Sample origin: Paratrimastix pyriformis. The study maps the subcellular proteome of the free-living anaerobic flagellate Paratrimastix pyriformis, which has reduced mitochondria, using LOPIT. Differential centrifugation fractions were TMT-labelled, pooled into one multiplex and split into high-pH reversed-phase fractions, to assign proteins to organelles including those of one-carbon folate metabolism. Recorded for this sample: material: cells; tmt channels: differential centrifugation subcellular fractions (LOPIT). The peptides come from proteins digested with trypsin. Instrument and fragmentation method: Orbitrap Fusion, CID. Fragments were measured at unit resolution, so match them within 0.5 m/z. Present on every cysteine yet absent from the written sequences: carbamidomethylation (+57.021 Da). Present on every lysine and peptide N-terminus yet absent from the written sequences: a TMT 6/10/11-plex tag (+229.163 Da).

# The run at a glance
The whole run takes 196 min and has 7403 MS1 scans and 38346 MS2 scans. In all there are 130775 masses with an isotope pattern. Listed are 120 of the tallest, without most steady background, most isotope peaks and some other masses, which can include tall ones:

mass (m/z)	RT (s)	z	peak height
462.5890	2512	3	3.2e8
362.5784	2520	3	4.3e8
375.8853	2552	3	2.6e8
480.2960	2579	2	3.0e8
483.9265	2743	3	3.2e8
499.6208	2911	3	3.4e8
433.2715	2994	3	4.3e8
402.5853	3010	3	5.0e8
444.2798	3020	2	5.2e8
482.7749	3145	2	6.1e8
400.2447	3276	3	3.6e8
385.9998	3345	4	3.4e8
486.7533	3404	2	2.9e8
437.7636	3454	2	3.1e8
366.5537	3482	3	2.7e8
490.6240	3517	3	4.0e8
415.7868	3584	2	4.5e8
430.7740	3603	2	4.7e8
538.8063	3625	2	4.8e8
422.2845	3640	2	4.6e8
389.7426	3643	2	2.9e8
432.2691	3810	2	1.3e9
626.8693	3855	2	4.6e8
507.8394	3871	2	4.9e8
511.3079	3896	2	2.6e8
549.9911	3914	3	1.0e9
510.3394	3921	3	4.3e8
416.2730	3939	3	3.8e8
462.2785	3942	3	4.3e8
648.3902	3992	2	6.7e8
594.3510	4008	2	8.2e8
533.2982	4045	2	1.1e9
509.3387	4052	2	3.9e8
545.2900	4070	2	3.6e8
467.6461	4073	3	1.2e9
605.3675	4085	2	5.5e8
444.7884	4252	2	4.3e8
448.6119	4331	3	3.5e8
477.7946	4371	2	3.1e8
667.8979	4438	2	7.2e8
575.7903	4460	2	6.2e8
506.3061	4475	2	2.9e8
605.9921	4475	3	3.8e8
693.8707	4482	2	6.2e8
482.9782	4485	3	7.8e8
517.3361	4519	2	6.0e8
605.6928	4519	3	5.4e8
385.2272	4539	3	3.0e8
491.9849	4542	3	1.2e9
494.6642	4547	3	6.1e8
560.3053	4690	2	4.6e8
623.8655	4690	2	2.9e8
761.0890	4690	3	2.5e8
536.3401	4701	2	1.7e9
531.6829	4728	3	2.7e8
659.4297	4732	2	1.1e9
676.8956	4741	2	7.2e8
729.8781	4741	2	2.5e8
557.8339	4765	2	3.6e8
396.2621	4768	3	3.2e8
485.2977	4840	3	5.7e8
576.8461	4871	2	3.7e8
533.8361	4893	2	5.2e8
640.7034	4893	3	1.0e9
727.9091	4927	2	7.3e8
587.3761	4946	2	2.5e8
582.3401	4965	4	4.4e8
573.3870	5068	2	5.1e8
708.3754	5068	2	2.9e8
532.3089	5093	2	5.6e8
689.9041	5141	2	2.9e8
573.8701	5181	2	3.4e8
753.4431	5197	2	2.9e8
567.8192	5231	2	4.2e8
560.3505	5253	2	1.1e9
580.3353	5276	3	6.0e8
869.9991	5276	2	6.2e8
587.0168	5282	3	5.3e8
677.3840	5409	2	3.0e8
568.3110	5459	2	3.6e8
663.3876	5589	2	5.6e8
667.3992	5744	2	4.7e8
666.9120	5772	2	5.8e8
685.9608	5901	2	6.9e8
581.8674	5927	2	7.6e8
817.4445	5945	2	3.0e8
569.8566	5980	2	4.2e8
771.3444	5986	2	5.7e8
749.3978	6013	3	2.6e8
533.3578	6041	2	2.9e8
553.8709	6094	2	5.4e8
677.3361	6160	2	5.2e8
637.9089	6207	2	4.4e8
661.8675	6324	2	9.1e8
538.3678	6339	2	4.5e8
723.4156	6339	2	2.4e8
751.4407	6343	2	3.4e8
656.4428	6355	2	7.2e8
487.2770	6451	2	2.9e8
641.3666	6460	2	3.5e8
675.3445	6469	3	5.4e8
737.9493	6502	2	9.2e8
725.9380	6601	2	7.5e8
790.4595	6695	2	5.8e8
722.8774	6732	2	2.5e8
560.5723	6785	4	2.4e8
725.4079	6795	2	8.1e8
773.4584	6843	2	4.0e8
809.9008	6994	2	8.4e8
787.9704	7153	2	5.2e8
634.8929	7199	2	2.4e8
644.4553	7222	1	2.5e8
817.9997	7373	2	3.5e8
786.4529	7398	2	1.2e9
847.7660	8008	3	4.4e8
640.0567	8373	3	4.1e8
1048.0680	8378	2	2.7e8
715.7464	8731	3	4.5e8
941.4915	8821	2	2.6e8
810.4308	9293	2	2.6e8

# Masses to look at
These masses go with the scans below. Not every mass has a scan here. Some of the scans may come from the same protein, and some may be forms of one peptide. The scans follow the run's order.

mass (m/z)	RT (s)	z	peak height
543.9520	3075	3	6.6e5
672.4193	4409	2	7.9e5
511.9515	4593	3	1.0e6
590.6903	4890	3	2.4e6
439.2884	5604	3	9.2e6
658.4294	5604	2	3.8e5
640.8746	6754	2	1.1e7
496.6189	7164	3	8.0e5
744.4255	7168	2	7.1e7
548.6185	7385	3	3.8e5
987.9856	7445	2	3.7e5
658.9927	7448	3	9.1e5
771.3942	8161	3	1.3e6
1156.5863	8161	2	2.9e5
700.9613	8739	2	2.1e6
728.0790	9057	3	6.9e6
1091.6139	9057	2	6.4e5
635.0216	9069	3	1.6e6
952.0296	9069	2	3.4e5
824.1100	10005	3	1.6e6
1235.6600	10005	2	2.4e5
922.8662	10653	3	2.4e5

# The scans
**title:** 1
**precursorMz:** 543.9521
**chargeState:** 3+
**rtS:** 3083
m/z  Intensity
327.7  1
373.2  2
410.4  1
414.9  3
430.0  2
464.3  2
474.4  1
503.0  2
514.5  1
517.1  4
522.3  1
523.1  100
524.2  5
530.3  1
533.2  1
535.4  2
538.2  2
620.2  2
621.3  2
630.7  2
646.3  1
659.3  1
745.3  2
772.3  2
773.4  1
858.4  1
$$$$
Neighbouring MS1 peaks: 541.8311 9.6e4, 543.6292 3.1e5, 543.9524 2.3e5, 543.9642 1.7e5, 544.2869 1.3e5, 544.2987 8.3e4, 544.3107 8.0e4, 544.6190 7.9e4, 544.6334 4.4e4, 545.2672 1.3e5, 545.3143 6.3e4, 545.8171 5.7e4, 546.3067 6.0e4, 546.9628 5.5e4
Proposed sequence: QQCVIIEAHM(ox)R
Certainty: 90%
Peak labels:
659.3 y5
772.3 y6
773.4 y6 isotope

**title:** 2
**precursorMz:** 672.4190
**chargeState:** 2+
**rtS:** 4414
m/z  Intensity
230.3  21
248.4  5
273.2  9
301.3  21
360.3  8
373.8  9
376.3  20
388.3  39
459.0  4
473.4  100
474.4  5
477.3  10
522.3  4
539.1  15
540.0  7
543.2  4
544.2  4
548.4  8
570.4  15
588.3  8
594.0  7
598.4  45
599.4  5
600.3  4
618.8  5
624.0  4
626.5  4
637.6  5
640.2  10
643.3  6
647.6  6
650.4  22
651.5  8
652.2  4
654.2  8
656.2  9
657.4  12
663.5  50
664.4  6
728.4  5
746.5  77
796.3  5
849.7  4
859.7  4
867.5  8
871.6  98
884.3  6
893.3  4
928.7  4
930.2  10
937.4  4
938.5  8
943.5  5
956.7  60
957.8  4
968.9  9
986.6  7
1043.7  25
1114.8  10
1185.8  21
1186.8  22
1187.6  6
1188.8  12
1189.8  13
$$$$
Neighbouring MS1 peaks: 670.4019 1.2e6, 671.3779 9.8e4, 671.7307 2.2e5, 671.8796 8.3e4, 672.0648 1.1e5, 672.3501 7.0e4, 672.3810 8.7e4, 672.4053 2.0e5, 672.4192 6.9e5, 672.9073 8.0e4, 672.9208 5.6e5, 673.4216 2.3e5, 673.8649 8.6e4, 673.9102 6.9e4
Proposed sequence: ASPLPTATK
Certainty: 99%
Peak labels:
273.2 a1
301.3 b1
360.3 a2
373.8 y5++
376.3 y1
388.3 b2
477.3 y2
522.3 y8++
548.4 y3
570.4 a4
598.4 b4
599.4 b4 isotope
663.5 p-H2O++
746.5 y5
859.7 y6
867.5 b7
956.7 y7
957.8 y7 isotope
1043.7 y8

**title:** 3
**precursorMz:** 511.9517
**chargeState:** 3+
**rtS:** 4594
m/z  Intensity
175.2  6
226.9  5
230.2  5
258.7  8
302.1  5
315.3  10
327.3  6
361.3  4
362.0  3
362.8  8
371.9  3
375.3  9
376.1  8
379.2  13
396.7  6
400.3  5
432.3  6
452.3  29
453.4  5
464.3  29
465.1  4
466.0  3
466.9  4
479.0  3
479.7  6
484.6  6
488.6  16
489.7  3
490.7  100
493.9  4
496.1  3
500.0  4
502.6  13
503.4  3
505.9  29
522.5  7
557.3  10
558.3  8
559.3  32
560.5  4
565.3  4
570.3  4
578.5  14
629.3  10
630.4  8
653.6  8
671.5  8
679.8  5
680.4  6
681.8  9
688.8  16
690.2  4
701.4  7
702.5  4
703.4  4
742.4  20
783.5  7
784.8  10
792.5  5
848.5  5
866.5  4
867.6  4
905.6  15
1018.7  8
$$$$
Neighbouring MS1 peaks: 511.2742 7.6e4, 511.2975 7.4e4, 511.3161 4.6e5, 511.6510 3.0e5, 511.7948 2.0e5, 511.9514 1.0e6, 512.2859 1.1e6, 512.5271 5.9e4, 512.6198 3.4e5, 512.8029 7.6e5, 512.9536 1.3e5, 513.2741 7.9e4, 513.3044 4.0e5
Proposed sequence: LGLGTAYIHGM(ox)R
Certainty: 99%
Peak labels:
175.2 y1
258.7 y4++
315.3 a1 or y5++
362.8 b6-H2O++
371.9 b6++
379.2 y3
396.7 y6++
400.3 b2
432.3 y7++
505.9 p-H2O+++
570.3 b4
578.5 b9++
629.3 y5
671.5 b5
680.4 b11++
742.4 b6
792.5 y6
905.6 b7
1018.7 b8

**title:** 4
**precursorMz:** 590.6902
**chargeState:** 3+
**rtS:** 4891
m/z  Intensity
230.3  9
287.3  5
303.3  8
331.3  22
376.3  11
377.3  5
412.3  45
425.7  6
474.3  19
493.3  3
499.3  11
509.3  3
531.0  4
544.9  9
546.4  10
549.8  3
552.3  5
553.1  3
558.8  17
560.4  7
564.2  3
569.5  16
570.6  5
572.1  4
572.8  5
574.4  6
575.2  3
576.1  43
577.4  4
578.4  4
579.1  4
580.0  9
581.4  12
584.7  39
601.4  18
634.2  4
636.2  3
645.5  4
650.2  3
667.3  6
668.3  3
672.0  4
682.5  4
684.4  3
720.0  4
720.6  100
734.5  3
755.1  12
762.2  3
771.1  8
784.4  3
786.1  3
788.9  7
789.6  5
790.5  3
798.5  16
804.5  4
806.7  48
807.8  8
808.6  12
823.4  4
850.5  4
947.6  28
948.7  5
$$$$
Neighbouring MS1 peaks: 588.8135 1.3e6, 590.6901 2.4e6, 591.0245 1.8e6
Proposed sequence: TPAPARPPALPPLSR
Certainty: 99%
Peak labels:
303.3 a1
331.3 b1
412.3 b6++
474.3 y9++
499.3 b3
544.9 b9++
569.5 y5
570.6 y5 isotope
578.4 b4-H2O
584.7 p-H2O+++
601.4 b10++
667.3 b5
668.3 b5 isotope
672.0 y13++
682.5 y6
720.6 y14++
755.1 b13++
798.5 b14++
823.4 b6
850.5 y8
947.6 y9
948.7 y9 isotope

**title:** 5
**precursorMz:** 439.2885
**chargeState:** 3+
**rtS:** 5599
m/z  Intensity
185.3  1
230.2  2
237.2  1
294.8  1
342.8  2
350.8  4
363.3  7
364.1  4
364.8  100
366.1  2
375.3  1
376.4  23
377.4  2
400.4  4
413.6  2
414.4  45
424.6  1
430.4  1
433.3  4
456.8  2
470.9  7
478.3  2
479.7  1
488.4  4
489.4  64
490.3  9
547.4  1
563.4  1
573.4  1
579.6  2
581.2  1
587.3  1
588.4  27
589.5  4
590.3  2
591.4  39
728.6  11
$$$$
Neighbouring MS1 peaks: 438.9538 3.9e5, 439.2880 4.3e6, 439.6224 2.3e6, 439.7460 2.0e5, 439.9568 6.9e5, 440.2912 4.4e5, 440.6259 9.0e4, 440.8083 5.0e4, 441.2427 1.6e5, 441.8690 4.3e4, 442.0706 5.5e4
Proposed sequence: FTLHVLK
Certainty: 99%
Peak labels:
363.3 y4++
364.8 b4++
376.4 y1
377.4 y1 isotope
414.4 b5++
433.3 p-H2O+++
489.4 y2
490.3 y2 isotope
588.4 y3
589.5 y3 isotope
591.4 b3
728.6 b4

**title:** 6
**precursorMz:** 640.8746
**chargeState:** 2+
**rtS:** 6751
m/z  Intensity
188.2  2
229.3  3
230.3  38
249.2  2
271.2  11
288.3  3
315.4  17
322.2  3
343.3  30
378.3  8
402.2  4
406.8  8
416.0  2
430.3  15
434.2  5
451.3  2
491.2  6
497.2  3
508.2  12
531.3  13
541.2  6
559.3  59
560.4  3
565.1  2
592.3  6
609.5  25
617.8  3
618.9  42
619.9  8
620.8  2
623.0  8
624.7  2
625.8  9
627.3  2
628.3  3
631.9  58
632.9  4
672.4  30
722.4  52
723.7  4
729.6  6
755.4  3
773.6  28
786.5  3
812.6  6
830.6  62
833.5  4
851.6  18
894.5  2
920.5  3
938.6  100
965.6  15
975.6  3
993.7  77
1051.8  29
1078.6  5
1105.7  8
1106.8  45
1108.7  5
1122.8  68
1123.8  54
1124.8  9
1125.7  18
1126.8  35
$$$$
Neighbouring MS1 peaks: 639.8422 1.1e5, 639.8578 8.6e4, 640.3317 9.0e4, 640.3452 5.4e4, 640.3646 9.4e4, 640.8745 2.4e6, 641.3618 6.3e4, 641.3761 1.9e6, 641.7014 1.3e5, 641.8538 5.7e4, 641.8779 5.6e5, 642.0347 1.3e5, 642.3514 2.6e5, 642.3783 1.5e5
Proposed sequence: LSEITGYLR
Certainty: 99%
Peak labels:
271.2 y2-NH3
288.3 y2
315.4 a1
343.3 b1
430.3 b2
451.3 y3
508.2 y4
531.3 a3
559.3 b3
560.4 b3 isotope
592.3 y5-NH3
609.5 y5
631.9 p-H2O++
672.4 b4
722.4 y6
755.4 b5-H2O
773.6 b5
812.6 b6-H2O
830.6 b6
833.5 y7-H2O
851.6 y7
920.5 y8-H2O
938.6 y8
965.6 a7
975.6 b7-H2O
993.7 b7
1106.8 b8

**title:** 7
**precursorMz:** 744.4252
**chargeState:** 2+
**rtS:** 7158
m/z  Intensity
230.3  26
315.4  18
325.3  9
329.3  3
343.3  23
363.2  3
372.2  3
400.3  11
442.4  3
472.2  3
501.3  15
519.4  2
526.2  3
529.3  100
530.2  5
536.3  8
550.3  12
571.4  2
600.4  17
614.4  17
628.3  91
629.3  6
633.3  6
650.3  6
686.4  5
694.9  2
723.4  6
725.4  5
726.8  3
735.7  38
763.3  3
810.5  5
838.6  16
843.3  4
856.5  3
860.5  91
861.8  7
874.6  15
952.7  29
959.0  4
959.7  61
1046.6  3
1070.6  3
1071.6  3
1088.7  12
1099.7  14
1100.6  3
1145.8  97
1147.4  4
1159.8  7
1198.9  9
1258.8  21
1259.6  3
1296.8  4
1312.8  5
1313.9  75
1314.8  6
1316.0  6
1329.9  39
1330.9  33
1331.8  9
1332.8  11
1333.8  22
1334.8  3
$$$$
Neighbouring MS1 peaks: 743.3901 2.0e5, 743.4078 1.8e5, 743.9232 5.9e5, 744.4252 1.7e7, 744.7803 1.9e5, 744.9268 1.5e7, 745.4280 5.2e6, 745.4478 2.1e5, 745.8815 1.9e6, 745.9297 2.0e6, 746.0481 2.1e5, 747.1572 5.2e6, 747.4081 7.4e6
Proposed sequence: IGEVPINFVDR
Certainty: 99%
Peak labels:
315.4 a1
343.3 b1
400.3 b2
501.3 a3
519.4 y4-NH3
529.3 b3
530.2 b3 isotope
536.3 y4
600.4 a4
628.3 b4
629.3 b4 isotope
650.3 y5
725.4 b5
735.7 p-H2O++
810.5 a6
838.6 b6
860.5 y7
952.7 b7
959.7 y8
1070.6 y9-H2O
1088.7 y9
1099.7 b8
1100.6 b8 isotope
1145.8 y10
1198.9 b9
1296.8 b10-NH3
1313.9 b10
1314.8 b10 isotope

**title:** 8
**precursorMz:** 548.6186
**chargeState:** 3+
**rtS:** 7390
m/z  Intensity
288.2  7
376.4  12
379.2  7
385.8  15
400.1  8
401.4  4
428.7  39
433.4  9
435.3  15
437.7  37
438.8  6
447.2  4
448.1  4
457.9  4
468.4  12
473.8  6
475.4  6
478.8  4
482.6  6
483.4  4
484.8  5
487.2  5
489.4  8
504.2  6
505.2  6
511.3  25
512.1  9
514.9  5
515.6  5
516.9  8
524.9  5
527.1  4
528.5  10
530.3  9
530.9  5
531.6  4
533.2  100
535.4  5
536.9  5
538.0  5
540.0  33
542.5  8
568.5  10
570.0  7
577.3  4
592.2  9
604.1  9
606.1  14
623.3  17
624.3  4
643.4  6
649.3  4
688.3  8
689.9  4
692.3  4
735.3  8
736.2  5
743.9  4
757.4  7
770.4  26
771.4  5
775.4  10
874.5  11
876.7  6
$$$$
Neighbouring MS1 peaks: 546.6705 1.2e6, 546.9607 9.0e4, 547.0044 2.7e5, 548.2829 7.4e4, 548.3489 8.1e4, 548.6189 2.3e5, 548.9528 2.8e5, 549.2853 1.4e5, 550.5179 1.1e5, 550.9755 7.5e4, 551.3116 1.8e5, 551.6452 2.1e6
Proposed sequence: NCALSVFADYVR
Certainty: 99%
Peak labels:
385.8 y6++
428.7 b6-H2O++
435.3 y7++
437.7 b6++
478.8 y8++
504.2 b2
511.3 b7++
623.3 y5
624.3 y5 isotope
688.3 b4
757.4 b5-H2O
770.4 y6
771.4 y6 isotope
775.4 b5
874.5 b6

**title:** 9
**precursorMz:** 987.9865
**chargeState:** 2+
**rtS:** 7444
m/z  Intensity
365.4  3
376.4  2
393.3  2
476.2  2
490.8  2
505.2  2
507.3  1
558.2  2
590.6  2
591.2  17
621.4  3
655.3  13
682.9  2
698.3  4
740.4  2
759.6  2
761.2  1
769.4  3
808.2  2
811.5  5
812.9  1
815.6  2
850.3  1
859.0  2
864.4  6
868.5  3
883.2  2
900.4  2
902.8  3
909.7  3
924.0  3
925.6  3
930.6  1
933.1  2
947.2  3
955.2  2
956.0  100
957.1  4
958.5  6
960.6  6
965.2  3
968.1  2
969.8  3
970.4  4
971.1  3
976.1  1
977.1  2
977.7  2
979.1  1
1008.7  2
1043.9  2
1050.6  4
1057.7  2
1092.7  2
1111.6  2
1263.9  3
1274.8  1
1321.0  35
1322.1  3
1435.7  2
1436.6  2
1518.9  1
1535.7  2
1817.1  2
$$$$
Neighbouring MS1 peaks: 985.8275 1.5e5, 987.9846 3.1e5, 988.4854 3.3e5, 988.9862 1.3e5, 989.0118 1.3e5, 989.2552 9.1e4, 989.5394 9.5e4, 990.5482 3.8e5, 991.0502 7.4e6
Proposed sequence: YM(ox)N(deam)GGGVWGWNMK
Certainty: 99%
Peak labels:
365.4 a1
376.4 y1
621.4 y3
655.3 b3
769.4 b5
864.4 y5
925.6 b7
1050.6 y6
1111.6 b8
1321.0 y10
1322.1 y10 isotope

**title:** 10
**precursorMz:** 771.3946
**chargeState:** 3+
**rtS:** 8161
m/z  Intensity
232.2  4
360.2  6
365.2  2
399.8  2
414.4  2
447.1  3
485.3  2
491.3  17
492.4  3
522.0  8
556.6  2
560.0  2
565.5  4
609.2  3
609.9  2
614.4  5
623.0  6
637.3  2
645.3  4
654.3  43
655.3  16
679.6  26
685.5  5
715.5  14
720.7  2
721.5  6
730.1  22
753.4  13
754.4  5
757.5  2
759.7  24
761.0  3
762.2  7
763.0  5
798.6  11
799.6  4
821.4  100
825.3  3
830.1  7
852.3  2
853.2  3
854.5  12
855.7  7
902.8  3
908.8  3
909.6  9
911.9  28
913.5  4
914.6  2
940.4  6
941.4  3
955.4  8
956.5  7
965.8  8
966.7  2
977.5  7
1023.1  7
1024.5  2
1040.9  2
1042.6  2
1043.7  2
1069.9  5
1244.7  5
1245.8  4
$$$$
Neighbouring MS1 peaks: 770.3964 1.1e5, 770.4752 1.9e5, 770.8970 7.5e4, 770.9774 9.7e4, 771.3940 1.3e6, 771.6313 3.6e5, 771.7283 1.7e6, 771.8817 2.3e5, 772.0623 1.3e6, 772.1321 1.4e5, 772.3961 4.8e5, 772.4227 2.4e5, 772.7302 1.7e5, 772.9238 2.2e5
Proposed sequence: ALAEALDESDLTTVYMQGR
Certainty: 99%
Peak labels:
232.2 y2
360.2 y3
414.4 b2
491.3 y4
492.4 y4 isotope
565.5 b9++
614.4 b4
623.0 b10++
654.3 y5
655.3 y5 isotope
679.6 b11++
685.5 b5
730.1 b12++
753.4 y6
754.4 y6 isotope
798.6 b6
799.6 b6 isotope
821.4 b14-H2O++
830.1 b14++
854.5 y7
855.7 y7 isotope
911.9 b15++
913.5 b7
914.6 b7 isotope
955.4 y8
1024.5 b8-H2O
1042.6 b8
1043.7 b8 isotope
1244.7 b10
1245.8 b10 isotope

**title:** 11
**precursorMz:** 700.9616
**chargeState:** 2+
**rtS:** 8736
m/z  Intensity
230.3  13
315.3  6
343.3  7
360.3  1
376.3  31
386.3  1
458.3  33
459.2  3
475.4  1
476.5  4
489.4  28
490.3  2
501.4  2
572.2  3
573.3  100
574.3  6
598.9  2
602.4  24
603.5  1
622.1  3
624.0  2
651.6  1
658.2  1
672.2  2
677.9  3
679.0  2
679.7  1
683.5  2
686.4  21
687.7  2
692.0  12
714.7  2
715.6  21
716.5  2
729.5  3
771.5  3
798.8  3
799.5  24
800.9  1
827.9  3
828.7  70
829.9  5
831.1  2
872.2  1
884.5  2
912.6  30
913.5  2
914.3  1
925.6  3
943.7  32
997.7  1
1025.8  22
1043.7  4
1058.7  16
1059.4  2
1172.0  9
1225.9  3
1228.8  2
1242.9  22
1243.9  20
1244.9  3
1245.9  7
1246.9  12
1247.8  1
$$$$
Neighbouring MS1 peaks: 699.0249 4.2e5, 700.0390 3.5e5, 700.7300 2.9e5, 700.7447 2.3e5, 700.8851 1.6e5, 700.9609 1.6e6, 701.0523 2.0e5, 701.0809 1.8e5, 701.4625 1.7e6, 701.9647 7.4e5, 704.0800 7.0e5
Proposed sequence: LDDILLLK
Certainty: 99%
Peak labels:
315.3 a1
343.3 b1
376.3 y1
458.3 b2
459.2 b2 isotope
489.4 y2
490.3 y2 isotope
573.3 b3
574.3 b3 isotope
602.4 y3
603.5 y3 isotope
686.4 b4
692.0 p-H2O++
715.6 y4
716.5 y4 isotope
771.5 a5
799.5 b5
828.7 y5
829.9 y5 isotope
912.6 b6
913.5 b6 isotope
925.6 y6-H2O
943.7 y6
1025.8 b7
1058.7 y7

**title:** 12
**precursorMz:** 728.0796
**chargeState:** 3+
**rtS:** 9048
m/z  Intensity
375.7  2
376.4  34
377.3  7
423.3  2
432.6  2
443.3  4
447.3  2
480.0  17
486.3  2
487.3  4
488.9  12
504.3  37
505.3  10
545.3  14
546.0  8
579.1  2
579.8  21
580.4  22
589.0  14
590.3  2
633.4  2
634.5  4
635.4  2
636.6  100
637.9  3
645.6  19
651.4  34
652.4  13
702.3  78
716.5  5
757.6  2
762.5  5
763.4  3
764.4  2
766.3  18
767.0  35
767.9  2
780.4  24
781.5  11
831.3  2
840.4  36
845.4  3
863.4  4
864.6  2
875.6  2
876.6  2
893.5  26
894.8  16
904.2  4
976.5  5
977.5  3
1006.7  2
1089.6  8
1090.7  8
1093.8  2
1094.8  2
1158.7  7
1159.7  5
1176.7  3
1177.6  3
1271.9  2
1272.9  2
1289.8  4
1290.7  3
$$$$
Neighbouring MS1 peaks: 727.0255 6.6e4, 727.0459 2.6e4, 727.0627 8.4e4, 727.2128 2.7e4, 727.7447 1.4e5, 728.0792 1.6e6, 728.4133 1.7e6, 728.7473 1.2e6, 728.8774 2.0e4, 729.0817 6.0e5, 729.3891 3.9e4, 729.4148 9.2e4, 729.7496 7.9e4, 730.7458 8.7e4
Proposed sequence: TAECATLLSIIEFQK
Certainty: 99%
Peak labels:
376.4 y1
377.3 y1 isotope
447.3 y5++
480.0 b7-H2O++
486.3 y2-H2O
487.3 y2-NH3
488.9 b7++
504.3 y2
505.3 y2 isotope
545.3 b8++
579.8 b9-H2O++
589.0 b9++
633.4 y3-H2O
636.6 b10-H2O++
645.6 b10++
651.4 y3
652.4 y3 isotope
702.3 b11++
766.3 b12++
780.4 y4
781.5 y4 isotope
840.4 b13++
845.4 b6-H2O
863.4 b6
864.6 b6 isotope
893.5 y5
976.5 b7
977.5 b7 isotope
1006.7 y6
1089.6 b8
1093.8 y7
1094.8 y7 isotope
1176.7 b9
1177.6 b9 isotope
1289.8 b10
1290.7 b10 isotope

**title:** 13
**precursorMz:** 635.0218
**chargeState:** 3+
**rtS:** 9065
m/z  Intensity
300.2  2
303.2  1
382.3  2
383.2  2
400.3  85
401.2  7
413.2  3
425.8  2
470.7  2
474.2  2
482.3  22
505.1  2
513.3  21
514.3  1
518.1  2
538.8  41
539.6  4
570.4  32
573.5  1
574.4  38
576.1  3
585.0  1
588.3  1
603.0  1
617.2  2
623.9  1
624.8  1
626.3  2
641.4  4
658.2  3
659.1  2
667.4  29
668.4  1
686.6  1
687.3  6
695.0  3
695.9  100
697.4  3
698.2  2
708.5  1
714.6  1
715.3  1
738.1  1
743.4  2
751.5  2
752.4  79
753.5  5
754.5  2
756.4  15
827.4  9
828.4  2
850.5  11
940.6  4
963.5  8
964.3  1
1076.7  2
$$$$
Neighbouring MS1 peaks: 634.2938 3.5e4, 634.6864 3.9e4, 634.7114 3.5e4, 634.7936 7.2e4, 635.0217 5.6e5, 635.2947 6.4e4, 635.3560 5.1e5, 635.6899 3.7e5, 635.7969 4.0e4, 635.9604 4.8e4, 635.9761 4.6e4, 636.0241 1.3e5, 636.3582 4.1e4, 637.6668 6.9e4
Proposed sequence: ADSLAYLLADAGLPQR
Certainty: 99%
Peak labels:
400.3 y3
401.2 y3 isotope
425.8 b6++
470.7 y9++
482.3 b7++
513.3 y4
514.3 y4 isotope
538.8 b8++
570.4 y5
574.4 b9++
641.4 y6
667.4 b11++
687.3 b5
695.9 b12++
752.4 b13++
756.4 y7
827.4 y8
828.4 y8 isotope
850.5 b6
940.6 y9
963.5 b7
964.3 b7 isotope

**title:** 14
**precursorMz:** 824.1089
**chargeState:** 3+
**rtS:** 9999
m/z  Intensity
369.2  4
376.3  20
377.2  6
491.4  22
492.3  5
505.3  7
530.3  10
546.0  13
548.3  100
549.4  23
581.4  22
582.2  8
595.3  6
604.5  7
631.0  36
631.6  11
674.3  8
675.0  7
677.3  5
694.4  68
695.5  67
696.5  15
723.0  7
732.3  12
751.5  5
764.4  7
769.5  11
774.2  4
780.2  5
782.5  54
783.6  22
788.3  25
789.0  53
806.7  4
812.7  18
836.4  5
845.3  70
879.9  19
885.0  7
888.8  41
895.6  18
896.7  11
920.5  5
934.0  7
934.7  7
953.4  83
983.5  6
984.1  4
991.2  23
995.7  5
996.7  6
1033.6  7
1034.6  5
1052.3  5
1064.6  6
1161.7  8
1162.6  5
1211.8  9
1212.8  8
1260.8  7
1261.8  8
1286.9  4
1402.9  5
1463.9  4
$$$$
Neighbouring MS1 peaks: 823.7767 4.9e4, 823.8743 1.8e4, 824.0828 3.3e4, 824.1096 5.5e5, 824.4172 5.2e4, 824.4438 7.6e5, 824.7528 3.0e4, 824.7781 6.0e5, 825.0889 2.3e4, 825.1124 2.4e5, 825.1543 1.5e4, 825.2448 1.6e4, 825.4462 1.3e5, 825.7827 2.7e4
Proposed sequence: DSYVPELGAVSDILSFGDK
Certainty: 99%
Peak labels:
376.3 y1
377.2 y1 isotope
491.4 y2
492.3 y2 isotope
530.3 y3-H2O
546.0 b8++
548.3 y3
549.4 y3 isotope
581.4 b9++
595.3 b3
631.0 b10++
674.3 b11++
694.4 b4
723.0 b12-H2O++
732.3 b12++
764.4 y5-H2O
782.5 y5
783.6 y5 isotope
788.3 b13++
845.3 b14++
888.8 b15++ or y15++
895.6 y6
896.7 y6 isotope
920.5 b6
1033.6 b7
1034.6 b7 isotope
1161.7 b9
1162.6 b9 isotope
1260.8 b10

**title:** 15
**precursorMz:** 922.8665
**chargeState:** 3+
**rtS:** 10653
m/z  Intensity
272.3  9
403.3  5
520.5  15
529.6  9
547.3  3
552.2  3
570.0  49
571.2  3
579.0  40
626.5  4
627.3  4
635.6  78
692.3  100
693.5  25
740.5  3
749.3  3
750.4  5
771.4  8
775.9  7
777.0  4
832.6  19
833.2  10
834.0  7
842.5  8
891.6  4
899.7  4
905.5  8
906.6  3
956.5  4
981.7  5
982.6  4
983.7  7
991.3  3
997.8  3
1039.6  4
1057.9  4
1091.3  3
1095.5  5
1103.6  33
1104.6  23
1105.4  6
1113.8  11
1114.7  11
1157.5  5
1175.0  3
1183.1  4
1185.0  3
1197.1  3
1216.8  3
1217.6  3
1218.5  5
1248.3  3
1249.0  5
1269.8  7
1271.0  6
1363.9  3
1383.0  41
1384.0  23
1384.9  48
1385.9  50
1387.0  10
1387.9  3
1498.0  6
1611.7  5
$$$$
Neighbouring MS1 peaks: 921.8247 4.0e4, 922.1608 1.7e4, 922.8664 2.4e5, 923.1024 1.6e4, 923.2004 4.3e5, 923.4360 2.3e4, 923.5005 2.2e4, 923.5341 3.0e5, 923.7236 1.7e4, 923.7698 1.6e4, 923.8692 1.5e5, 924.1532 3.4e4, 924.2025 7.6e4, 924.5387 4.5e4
Proposed sequence: LSEVLANTVLLPALPQQYALMPR
Certainty: 99%
Peak labels:
272.3 y2
403.3 y3
529.6 b8++
579.0 b9++
635.6 b10++ or y11-H2O++
692.3 b11++
750.4 y6
771.4 b5
832.6 b14++
842.5 b6
956.5 b7
1039.6 b8-H2O
1103.6 y9
1104.6 y9 isotope
1216.8 y10
1248.3 b21++
1269.8 b10
1271.0 b10 isotope
1383.0 b11
1384.0 b11 isotope
1384.9 y12
1385.9 y12 isotope
1498.0 y13

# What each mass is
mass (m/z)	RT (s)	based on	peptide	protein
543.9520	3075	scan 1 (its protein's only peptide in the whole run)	QQCVIIEAHM(ox)R	Neurofilament triplet l (A0ABQ8UR48) (rests on one peptide)
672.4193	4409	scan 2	ASPLPTATK	Dolichol-phosphate mannosyltransferase subunit 1 (A0ABQ8UKS7)
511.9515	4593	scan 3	LGLGTAYIHGM(ox)R	Dolichol-phosphate mannosyltransferase subunit 1 (A0ABQ8UKS7)
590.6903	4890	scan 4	TPAPARPPALPPLSR	Uncharacterized protein (A0ABQ8UFH6)
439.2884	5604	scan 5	FTLHVLK	Uncharacterized protein (A0ABQ8UVE5)
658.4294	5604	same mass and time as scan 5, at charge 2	FTLHVLK	Uncharacterized protein (A0ABQ8UVE5)
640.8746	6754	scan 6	LSEITGYLR	Dolichol-phosphate mannosyltransferase subunit 1 (A0ABQ8UKS7)
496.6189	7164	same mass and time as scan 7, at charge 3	IGEVPINFVDR	Dolichol-phosphate mannosyltransferase subunit 1 (A0ABQ8UKS7)
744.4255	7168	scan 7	IGEVPINFVDR	Dolichol-phosphate mannosyltransferase subunit 1 (A0ABQ8UKS7)
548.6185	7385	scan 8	NCALSVFADYVR	F-box domain-containing protein (A0ABQ8UY73)
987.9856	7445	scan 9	YM(ox)N(deam)GGGVWGWNMK	Dolichol-phosphate mannosyltransferase subunit 1 (A0ABQ8UKS7)
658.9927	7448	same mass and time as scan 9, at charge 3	YM(ox)N(deam)GGGVWGWNMK	Dolichol-phosphate mannosyltransferase subunit 1 (A0ABQ8UKS7)
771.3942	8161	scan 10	ALAEALDESDLTTVYMQGR	F-box domain-containing protein (A0ABQ8UY73)
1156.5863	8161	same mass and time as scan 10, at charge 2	ALAEALDESDLTTVYMQGR	F-box domain-containing protein (A0ABQ8UY73)
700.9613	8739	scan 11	LDDILLLK	Uncharacterized protein (A0ABQ8UFH6)
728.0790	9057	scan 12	TAECATLLSIIEFQK	Uncharacterized protein (A0ABQ8UVE5)
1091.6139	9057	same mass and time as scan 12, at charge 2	TAECATLLSIIEFQK	Uncharacterized protein (A0ABQ8UVE5)
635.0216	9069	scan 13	ADSLAYLLADAGLPQR	F-box domain-containing protein (A0ABQ8UY73)
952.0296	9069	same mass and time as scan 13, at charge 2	ADSLAYLLADAGLPQR	F-box domain-containing protein (A0ABQ8UY73)
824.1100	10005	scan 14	DSYVPELGAVSDILSFGDK	Uncharacterized protein (A0ABQ8UVE5)
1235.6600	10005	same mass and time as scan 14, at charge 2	DSYVPELGAVSDILSFGDK	Uncharacterized protein (A0ABQ8UVE5)
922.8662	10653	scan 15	LSEVLANTVLLPALPQQYALMPR	Uncharacterized protein (A0ABQ8UFH6)

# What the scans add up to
- Scans 2, 3, 6, 7 and 9: 5 peptides of Dolichol-phosphate mannosyltransferase subunit 1 (PAPYR_4204, A0ABQ8UKS7). These scans cover residues 73-84, 125-137, 201-211, 220-228 and 241-249 of its 251 residues.
- Scans 4, 11 and 15: 3 peptides of Uncharacterized protein (PAPYR_6281, A0ABQ8UFH6). These scans cover residues 96-103, 271-285 and 391-413 of its 809 residues.
- Scans 5, 12 and 14: 3 peptides of Uncharacterized protein (PAPYR_2958, A0ABQ8UVE5). These scans cover residues 48-54, 197-215 and 363-377 of its 502 residues.
- Scans 8, 10 and 13: 3 peptides of F-box domain-containing protein (PAPYR_1809, A0ABQ8UY73). These scans cover residues 67-78, 1269-1287 and 1706-1721 of its 1918 residues.